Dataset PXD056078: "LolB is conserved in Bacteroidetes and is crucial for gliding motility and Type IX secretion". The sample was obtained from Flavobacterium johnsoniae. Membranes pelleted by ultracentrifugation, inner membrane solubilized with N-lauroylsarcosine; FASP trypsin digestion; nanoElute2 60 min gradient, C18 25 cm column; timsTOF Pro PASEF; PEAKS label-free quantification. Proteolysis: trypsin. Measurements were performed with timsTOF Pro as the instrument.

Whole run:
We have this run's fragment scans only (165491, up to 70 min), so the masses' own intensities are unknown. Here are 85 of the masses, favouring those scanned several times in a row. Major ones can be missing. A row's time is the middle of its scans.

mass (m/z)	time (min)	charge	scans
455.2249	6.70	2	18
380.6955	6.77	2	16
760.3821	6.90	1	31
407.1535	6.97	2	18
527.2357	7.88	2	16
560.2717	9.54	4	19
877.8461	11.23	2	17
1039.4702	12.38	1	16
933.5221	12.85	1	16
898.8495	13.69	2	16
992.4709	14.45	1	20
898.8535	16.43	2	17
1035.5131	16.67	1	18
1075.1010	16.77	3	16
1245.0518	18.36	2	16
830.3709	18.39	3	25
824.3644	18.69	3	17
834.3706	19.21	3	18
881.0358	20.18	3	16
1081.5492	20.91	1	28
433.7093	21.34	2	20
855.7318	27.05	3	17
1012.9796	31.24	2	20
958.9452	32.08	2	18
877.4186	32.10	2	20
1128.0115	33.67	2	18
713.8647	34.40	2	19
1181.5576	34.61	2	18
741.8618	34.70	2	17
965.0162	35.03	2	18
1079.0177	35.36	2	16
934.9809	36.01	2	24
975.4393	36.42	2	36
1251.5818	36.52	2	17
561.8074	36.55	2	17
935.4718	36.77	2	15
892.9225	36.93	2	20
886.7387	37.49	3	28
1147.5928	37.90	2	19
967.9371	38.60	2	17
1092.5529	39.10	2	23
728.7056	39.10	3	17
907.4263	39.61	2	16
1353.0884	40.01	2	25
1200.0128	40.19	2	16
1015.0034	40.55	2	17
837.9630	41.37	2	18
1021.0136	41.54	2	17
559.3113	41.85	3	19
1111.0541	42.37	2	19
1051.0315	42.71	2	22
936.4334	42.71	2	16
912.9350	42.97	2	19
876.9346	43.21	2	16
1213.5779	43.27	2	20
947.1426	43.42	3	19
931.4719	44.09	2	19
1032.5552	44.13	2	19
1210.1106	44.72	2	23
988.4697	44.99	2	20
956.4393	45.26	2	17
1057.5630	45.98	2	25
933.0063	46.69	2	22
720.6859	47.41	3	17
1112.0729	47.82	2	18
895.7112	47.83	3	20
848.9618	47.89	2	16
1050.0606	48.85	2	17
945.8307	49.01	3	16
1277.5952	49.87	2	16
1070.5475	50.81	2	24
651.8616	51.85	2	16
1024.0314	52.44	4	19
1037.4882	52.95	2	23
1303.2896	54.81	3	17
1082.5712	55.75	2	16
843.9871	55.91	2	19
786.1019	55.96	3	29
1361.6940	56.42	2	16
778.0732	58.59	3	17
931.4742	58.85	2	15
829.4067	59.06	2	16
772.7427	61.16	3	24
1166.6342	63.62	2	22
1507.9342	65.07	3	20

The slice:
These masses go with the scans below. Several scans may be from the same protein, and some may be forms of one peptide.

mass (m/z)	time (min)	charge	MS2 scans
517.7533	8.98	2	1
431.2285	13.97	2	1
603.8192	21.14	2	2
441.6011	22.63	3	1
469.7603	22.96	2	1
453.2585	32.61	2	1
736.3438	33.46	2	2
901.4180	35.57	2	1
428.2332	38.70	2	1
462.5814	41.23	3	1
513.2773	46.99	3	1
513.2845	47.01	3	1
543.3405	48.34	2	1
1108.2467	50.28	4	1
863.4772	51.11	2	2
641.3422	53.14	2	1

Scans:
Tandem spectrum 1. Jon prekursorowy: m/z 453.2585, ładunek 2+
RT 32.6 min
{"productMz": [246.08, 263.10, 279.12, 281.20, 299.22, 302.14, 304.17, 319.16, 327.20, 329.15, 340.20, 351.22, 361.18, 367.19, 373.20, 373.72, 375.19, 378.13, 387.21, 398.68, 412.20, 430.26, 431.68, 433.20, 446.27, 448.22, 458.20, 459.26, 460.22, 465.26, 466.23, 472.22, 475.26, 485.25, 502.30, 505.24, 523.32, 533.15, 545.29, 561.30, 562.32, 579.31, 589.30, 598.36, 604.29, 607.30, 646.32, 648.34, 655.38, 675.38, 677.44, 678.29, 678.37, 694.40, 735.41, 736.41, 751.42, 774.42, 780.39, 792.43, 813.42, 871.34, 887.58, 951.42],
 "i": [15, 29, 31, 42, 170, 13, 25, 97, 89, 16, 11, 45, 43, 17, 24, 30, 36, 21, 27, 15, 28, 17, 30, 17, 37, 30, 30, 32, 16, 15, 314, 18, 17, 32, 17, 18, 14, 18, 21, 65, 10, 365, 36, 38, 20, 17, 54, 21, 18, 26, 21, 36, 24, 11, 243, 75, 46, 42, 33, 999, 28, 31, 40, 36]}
Annotation: int(FD) at 263.10, y(3) at 319.16, b(4) at 327.20, y(4)-H2O at 448.22, y(4) at 466.23, y(5)-H2O at 561.30, y(5) at 579.31, y(6) at 678.37, y(7) at 735.41, y(8)-H2O at 774.42, y(8) at 792.43
Top candidate: IGGVLFDGK
Probability correct: 0.99

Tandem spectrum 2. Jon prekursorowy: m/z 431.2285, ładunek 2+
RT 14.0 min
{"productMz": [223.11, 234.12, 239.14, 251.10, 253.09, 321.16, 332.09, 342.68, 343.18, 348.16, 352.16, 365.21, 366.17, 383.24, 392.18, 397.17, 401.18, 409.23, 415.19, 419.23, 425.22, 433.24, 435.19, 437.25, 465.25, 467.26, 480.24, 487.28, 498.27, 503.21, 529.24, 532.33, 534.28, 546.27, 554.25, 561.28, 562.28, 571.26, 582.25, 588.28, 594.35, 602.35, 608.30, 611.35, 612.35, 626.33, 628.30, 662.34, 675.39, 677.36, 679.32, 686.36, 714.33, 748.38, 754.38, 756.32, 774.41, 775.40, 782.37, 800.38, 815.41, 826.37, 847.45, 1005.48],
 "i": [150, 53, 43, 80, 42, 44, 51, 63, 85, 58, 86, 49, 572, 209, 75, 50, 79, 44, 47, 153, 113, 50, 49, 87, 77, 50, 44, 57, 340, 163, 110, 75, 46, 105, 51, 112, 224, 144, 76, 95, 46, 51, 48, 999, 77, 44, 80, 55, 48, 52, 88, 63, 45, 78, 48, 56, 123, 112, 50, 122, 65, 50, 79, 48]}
Annotation: a(2) at 223.11, int(DHV) at 352.16, y(3) at 383.24, int(IDHV) at 465.25, y(4) at 498.27, y(5) at 611.35, y(6) at 774.41
Top candidate: SYIDHVK
Probability correct: 0.95

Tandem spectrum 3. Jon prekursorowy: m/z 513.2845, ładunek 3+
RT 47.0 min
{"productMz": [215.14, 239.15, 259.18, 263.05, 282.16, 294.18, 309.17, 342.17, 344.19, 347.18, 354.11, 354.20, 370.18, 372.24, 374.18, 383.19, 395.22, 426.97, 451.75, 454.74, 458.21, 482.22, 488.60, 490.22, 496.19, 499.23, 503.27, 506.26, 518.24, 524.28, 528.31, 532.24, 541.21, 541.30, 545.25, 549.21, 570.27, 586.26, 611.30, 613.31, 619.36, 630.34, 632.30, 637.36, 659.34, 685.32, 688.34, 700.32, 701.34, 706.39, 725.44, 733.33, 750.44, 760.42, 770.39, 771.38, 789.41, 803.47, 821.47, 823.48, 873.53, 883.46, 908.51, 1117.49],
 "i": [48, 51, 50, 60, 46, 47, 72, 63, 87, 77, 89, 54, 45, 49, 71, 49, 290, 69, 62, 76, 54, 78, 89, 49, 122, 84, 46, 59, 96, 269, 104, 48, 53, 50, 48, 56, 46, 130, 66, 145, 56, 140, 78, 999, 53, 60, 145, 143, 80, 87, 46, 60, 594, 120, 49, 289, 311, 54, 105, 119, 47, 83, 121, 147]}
Annotation: b(2)-H2O at 239.15, y(2) at 294.18, b(4)-H2O at 499.23, y(4)-H2O at 506.26, y(4) at 524.28, b(5)-NH3 at 613.31, b(5) at 630.34, y(5) at 637.36, y(6) at 750.44, b(7)-H2O at 770.39, b(7)-NH3 at 771.38, y(7)-H2O at 803.47, y(7) at 821.47, b(8)-H2O at 883.46, y(8) at 908.51
Top candidate: QKMEISALLETFK
Probability correct: 0.99

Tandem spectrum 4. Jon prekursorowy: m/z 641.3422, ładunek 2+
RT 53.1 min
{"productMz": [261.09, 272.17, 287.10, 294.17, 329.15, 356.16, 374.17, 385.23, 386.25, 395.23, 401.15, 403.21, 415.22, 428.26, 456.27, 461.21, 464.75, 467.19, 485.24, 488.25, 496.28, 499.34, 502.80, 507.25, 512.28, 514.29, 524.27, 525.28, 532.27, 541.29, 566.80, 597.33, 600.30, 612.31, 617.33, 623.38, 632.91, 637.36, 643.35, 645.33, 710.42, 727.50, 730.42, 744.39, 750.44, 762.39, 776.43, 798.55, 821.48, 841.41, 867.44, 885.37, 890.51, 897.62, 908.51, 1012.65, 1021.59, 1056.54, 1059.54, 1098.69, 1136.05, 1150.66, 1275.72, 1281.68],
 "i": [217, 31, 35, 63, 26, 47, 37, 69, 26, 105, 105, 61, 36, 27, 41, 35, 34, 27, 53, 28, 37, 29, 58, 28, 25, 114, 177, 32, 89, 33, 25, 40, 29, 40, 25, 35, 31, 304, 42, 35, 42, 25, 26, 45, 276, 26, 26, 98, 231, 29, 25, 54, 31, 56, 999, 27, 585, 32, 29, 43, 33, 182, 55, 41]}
Relative to scan 3, the neutral mass is about 256.16 Da lighter. Shared peaks include scan 3's y(4), y(5), y(6), y(7) and y(8). Moved by the same mass: scan 3's b(5) to 374.17 (b(3) here).
Annotation: b(2) at 261.09, b(3)-H2O at 356.16, b(3) at 374.17, y(3) at 395.23, b(4) at 461.21, y(4)-NH3 at 507.25, y(4) at 524.27, a(6) at 617.33, y(5) at 637.36, b(6) at 645.33, y(6) at 750.44, y(7) at 821.48, y(8)-H2O at 890.51, y(8) at 908.51, y(9) at 1021.59, y(10) at 1150.66, prec at 1281.68
Top candidate: MEISALLETFK
Probability correct: 0.99

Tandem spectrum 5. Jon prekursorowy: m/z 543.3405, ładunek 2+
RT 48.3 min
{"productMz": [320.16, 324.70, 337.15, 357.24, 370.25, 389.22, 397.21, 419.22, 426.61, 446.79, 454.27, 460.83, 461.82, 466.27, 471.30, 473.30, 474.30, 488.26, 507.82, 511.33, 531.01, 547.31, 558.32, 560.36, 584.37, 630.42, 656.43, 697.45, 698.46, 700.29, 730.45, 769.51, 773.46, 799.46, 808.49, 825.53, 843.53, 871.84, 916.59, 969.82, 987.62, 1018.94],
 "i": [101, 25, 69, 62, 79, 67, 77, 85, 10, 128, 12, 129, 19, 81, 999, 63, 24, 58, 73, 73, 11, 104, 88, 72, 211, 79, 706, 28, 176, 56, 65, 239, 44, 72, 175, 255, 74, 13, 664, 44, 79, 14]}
Annotation: b(3) at 389.22, y(4)-NH3 at 454.27, y(4) at 471.30, y(5) at 584.37, y(6) at 697.45, y(7)-NH3 at 808.49, y(7) at 825.53
Top candidate: LFQLIPNLK
Probability correct: 0.99

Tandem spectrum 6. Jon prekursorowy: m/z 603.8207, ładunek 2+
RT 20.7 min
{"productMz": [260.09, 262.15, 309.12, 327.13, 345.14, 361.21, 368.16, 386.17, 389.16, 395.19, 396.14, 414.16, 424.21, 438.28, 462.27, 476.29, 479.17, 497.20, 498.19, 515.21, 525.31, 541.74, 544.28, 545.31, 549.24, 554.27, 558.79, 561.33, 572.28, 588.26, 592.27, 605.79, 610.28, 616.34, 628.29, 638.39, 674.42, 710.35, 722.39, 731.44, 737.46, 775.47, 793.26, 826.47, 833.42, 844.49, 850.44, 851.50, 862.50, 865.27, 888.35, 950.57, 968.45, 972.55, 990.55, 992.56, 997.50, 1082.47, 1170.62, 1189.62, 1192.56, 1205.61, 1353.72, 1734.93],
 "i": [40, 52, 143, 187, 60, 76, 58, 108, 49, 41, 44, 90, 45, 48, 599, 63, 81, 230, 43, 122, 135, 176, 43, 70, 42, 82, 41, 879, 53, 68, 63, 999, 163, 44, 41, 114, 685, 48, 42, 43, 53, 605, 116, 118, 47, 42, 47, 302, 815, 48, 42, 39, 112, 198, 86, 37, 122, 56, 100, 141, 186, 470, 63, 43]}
Annotation: y(2) at 262.15, b(3)-H2O at 327.13, b(3) at 345.14, y(3) at 361.21, b(4)-H2O at 414.16, y(4) at 462.27, b(5)-H2O at 515.21, y(5) at 561.33, b(6)-H2O at 628.29, y(6) at 674.42, y(7) at 775.47, y(8)-H2O at 844.49, y(8) at 862.50, y(9)-H2O at 972.55, y(9) at 990.55
Top candidate: ESQSTIVTVSR
Probability correct: 0.99

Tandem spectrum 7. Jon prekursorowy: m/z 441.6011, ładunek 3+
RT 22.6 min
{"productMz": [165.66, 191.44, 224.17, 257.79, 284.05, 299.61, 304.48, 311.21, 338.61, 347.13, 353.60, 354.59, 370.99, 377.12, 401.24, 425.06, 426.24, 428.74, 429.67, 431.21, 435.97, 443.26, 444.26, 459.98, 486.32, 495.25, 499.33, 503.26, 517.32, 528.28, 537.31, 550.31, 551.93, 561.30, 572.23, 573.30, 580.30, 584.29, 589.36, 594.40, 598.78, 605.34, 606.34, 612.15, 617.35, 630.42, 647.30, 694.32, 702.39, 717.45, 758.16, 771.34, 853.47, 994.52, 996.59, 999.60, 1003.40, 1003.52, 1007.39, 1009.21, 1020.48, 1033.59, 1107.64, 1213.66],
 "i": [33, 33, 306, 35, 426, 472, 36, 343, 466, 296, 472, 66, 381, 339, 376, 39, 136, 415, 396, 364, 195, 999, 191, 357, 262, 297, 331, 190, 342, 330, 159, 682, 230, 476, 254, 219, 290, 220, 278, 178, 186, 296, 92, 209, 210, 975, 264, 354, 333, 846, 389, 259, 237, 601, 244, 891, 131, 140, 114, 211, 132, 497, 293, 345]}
Annotation: b(3)-H2O at 311.21, b(4)-NH3 at 426.24, b(4) at 443.26, y(4)-H2O at 499.33, y(5) at 630.42, y(6) at 717.45, y(9) at 1107.64
Top candidate: SKLNYSLELKK
Probability correct: 0.30
Also possible: something else 0.70

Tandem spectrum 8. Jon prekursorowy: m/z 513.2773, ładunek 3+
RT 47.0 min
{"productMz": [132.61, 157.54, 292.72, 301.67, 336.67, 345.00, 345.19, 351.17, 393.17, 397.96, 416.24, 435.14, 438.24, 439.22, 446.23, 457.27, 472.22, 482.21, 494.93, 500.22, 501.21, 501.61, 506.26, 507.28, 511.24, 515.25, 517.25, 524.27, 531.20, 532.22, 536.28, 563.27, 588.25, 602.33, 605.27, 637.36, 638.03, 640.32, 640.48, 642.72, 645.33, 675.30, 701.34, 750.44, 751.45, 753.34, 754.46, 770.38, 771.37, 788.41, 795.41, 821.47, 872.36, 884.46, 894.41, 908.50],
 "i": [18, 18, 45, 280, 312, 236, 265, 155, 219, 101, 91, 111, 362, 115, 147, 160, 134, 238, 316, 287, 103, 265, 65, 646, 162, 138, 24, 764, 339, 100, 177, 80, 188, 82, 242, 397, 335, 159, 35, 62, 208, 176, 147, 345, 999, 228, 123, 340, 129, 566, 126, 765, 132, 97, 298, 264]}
Same precursor as scan 3 and at about the same time. Recurring here: scan 3's y(4), y(5), y(6), y(7) and y(8).
Annotation: int(LLET) at 457.27, b(4)-NH3 at 500.22, y(4)-H2O at 506.26, prec-H2O^3+ at 507.28, b(4) at 517.25, y(4) at 524.27, y(5) at 637.36, y(6) at 750.44, b(7)-H2O at 770.38, b(7)-NH3 at 771.37, b(7) at 788.41, y(7) at 821.47, b(8)-NH3 at 884.46, y(8) at 908.50
Top candidate: QKMEISALLETFK
Probability correct: 0.90

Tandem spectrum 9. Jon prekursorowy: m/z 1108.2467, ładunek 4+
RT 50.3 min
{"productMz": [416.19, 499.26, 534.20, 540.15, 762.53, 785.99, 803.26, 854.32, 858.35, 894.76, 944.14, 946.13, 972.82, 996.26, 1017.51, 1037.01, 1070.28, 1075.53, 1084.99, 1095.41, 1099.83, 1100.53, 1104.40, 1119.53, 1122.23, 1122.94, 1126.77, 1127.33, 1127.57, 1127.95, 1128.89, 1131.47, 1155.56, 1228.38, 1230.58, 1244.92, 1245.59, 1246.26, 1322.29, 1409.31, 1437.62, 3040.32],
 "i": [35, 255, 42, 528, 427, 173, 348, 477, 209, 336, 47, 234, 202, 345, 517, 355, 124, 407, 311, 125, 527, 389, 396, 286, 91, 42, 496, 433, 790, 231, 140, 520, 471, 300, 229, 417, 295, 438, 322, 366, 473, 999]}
Annotation: no assignments
Top candidate: not identified

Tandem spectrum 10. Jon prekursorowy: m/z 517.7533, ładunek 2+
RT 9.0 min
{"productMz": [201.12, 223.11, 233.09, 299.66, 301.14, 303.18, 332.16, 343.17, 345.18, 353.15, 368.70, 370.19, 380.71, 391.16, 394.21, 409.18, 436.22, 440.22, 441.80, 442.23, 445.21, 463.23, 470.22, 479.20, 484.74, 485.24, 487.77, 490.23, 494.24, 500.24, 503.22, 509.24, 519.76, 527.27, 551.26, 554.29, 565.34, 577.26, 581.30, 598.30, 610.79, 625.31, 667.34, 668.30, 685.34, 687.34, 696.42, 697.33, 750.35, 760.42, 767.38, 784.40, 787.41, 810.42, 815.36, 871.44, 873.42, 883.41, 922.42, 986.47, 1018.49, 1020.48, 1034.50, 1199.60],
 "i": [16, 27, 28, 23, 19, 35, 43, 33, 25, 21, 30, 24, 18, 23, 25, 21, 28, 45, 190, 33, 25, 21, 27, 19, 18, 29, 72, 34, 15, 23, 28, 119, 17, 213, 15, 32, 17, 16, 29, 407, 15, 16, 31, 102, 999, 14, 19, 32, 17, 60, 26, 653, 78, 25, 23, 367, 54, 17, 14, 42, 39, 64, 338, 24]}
Annotation: a(2) at 223.11, b(2)-H2O at 233.09, y(5)^2+ at 299.66, y(2) at 303.18, b(3)-H2O at 332.16, y(6)^2+ at 343.17, int(SVSA) at 345.18, y(8)^2+ at 436.22, b(5)-H2O at 490.23, prec-NH3^2+ at 509.24, y(4) at 527.27, b(6)-H2O at 577.26, y(5) at 598.30, y(6) at 685.34, y(7)-NH3 at 767.38, y(7) at 784.40, y(8) at 871.44, prec at 1034.50
Top candidate: YSVSASHQR
Probability correct: 0.99

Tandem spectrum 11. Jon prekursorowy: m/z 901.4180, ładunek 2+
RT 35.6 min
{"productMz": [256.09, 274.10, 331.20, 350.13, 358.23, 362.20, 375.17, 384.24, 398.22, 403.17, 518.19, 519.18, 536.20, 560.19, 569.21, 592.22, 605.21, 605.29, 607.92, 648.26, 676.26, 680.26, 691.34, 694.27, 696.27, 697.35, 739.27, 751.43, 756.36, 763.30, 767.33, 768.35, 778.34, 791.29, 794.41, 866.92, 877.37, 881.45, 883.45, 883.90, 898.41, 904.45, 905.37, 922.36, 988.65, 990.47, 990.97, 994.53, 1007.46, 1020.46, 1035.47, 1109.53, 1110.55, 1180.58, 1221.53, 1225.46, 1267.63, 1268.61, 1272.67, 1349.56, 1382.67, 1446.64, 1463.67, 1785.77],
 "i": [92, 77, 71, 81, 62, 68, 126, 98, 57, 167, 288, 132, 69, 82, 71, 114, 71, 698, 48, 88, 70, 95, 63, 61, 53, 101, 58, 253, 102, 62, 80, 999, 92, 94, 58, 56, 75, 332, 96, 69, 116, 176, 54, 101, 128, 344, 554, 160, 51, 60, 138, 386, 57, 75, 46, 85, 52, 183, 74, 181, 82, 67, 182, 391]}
Annotation: no assignments
Top candidate: no peptide assigned

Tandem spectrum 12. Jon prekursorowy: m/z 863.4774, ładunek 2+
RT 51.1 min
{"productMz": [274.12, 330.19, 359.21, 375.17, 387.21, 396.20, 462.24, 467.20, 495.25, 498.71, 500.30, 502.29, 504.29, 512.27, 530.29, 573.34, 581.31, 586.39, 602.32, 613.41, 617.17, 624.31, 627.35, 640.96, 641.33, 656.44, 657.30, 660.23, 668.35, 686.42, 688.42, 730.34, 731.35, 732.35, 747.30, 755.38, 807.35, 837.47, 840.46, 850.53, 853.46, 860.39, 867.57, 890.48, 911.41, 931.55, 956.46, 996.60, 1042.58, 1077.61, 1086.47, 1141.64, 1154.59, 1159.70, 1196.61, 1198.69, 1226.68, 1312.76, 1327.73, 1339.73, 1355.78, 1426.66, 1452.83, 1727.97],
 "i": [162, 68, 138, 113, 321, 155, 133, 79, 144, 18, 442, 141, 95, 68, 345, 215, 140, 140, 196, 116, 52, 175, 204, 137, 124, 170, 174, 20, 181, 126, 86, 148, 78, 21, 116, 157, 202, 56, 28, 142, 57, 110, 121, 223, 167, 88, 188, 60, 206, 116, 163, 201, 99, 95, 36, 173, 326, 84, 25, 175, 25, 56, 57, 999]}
Annotation: b(2) at 274.12, a(3) at 359.21, b(3) at 387.21, b(4) at 500.30, y(5) at 586.39, b(6) at 730.34, y(8)-NH3 at 850.53, y(8) at 867.57, b(8) at 956.46, y(9) at 996.60, y(11) at 1226.68, y(12) at 1339.73, y(13) at 1452.83
Top candidate: C(cam)LIIDDEPLAINVIK
Probability correct: 0.99

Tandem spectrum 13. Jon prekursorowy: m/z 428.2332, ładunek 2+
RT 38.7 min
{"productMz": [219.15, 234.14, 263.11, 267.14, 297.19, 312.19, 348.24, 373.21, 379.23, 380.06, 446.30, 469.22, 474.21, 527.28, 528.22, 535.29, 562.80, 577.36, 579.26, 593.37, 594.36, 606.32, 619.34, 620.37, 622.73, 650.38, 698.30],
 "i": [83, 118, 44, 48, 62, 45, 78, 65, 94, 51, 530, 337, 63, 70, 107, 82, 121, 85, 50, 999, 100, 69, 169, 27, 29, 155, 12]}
Annotation: y(2) at 234.14, b(2) at 263.11, y(4) at 446.30, y(5) at 593.37
Top candidate: DFFVISK
Probability correct: 0.95

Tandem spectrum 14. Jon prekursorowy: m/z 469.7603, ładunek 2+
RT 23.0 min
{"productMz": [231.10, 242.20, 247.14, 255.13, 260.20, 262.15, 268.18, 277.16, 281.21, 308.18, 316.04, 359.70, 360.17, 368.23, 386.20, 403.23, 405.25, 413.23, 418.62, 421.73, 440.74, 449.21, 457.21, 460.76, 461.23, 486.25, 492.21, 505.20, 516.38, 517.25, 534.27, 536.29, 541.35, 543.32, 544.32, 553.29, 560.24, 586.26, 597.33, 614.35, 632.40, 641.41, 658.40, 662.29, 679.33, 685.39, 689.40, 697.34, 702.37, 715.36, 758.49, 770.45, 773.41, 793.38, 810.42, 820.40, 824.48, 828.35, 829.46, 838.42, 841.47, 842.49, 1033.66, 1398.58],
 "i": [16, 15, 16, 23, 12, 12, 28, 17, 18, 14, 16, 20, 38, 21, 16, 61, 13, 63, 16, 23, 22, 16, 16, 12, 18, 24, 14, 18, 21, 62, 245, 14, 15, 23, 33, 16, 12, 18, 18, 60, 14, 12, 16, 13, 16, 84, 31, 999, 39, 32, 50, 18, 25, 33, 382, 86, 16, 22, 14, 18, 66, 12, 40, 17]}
Annotation: int(IY) at 277.16, y(3)-NH3 at 386.20, y(3) at 403.23, b(3) at 405.25, prec-H2O^2+ at 460.76, y(4)-NH3 at 517.25, y(4) at 534.27, b(4) at 536.29, y(5)-H2O at 679.33, y(5) at 697.34, y(6)-NH3 at 793.38, y(6) at 810.42
Top candidate: KIYMLDR
Probability correct: 0.99

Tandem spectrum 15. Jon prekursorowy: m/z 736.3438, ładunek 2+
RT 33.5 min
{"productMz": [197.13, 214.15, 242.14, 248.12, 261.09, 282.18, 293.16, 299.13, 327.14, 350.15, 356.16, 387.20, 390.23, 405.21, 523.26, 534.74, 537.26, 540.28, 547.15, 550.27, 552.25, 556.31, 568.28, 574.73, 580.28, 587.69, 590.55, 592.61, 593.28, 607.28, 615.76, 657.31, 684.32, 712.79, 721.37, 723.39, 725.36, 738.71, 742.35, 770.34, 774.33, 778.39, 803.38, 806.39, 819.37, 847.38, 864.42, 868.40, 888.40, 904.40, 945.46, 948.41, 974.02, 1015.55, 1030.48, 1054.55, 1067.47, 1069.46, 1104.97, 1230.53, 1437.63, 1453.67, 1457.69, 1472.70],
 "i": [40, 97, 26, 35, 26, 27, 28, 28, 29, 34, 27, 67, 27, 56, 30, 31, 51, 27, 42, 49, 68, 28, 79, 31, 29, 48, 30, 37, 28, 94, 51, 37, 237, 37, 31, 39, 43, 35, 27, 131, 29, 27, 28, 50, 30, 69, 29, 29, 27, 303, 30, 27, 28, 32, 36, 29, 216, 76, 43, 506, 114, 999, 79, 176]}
Annotation: a(2) at 214.15, b(3)-H2O at 387.20, b(3) at 405.21, y(5) at 537.26, a(4) at 540.28, b(4)-H2O at 550.27, b(4) at 568.28, y(6) at 684.32, b(6)-H2O at 770.34, y(7) at 847.38, y(8) at 904.40, y(9) at 1067.47, y(10) at 1230.53
Top candidate: QIYYGYFSSDTK
Probability correct: 0.99

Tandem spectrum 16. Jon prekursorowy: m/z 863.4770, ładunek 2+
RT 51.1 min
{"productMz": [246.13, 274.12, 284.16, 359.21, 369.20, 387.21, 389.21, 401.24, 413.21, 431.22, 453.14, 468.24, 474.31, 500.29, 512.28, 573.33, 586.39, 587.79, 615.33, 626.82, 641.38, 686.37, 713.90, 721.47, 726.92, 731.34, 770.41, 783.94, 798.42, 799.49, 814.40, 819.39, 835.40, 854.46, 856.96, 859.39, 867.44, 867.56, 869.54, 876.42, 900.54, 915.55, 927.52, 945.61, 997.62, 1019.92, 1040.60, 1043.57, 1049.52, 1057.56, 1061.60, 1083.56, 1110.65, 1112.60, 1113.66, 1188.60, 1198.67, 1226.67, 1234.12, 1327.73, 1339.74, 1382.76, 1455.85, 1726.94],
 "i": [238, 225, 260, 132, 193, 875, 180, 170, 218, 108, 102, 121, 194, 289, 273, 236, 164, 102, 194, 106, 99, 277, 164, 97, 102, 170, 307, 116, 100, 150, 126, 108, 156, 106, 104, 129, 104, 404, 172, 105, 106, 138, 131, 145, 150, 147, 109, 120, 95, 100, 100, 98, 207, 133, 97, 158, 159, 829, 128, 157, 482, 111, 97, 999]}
Same precursor as scan 12 and at about the same time. Shared peaks include that scan's b(2), b(3), b(4), y(5), y(8), y(11) and y(12).
Annotation: a(2) at 246.13, b(2) at 274.12, a(3) at 359.21, b(3)-H2O at 369.20, b(3) at 387.21, b(4) at 500.29, y(5) at 586.39, b(5) at 615.33, y(13)^2+ at 726.92, prec-H2O^2+ at 854.46, b(7) at 859.39, y(8) at 867.56, y(11) at 1226.67, y(12) at 1339.74
Top candidate: C(cam)LIIDDEPLAINVIK
Probability correct: 0.90

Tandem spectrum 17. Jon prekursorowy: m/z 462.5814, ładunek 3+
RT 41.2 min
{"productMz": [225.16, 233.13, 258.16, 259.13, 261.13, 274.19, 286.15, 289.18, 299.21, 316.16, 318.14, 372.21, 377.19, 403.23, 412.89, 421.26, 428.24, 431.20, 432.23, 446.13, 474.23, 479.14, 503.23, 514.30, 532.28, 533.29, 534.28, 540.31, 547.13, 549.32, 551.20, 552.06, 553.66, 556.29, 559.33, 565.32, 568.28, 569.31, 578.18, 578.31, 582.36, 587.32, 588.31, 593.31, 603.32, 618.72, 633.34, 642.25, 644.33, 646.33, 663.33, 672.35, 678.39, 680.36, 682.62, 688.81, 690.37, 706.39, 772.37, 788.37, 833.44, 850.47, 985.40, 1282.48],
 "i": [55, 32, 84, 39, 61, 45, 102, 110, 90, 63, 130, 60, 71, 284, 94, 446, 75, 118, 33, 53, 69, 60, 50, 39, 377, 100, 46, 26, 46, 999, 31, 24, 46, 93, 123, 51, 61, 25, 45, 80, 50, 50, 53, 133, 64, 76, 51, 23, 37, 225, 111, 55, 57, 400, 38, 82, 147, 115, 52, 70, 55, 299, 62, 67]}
Annotation: b(2)-H2O at 258.16, int(PYG) at 318.14, y(3) at 421.26, y(4)-NH3 at 532.28, y(4) at 549.32, b(5) at 593.31, y(5)-NH3 at 663.33, y(5) at 680.36, b(6) at 706.39, y(7)-NH3 at 833.44, y(7) at 850.47
Top candidate: FKPYGIMQFVR
Probability correct: 0.99

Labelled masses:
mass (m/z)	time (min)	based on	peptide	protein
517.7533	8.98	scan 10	YSVSASHQR	2-dehydro-3-deoxygluconokinase (A0A1M6YIC7)
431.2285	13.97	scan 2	SYIDHVK	DNA-binding response regulator (A0A1J7BU13)
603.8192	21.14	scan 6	ESQSTIVTVSR	Acetolactate synthase small subunit (A0A1M5ST35)
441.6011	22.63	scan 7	SKLNYSLELKK (only a guess)	Hypothetical lipoprotein (A5FC53), if the peptide is right
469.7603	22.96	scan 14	KIYMLDR	Hypothetical lipoprotein (A5FC53)
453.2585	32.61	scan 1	IGGVLFDGK	2-dehydro-3-deoxygluconokinase (A0A1M6YIC7)
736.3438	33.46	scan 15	QIYYGYFSSDTK	Hypothetical lipoprotein (A5FC53)
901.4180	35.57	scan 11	unknown	-
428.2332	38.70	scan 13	DFFVISK	Acetolactate synthase small subunit (A0A1M5ST35)
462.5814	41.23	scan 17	FKPYGIMQFVR	Acetolactate synthase small subunit (A0A1M5ST35)
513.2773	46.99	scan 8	QKMEISALLETFK	Acetolactate synthase small subunit (A0A1M5ST35)
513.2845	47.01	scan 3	QKMEISALLETFK	Acetolactate synthase small subunit (A0A1M5ST35)
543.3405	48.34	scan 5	LFQLIPNLK	2-dehydro-3-deoxygluconokinase (A0A1M6YIC7)
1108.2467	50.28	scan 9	unknown	-
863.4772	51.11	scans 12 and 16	C(cam)LIIDDEPLAINVIK	DNA-binding response regulator (A0A1J7BU13)
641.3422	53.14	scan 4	MEISALLETFK	Acetolactate synthase small subunit (A0A1M5ST35)

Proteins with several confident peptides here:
- Scans 1, 5 and 10: 3 peptides of 2-dehydro-3-deoxygluconokinase (SAMN05444388_10716, A0A1M6YIC7). These scans cover residues 234-242 and 250-267 of its 348 residues.
- Scans 2, 12 and 16: 2 peptides of DNA-binding response regulator (BKM63_11255, A0A1J7BU13). These scans cover residues 5-19 and 223-229 of its 237 residues.
- Scans 3, 4, 6, 8, 13 and 17: 5 peptides of Acetolactate synthase small subunit (SAMN05444388_110125, A0A1M5ST35). These scans cover residues 111-128, 142-152 and 161-173 of its 173 residues.
- Scans 14 and 15: 2 peptides of Hypothetical lipoprotein (Fjoh_4206, A5FC53). These scans cover residues 126-144 of its 161 residues. Scan 7 may belong here too.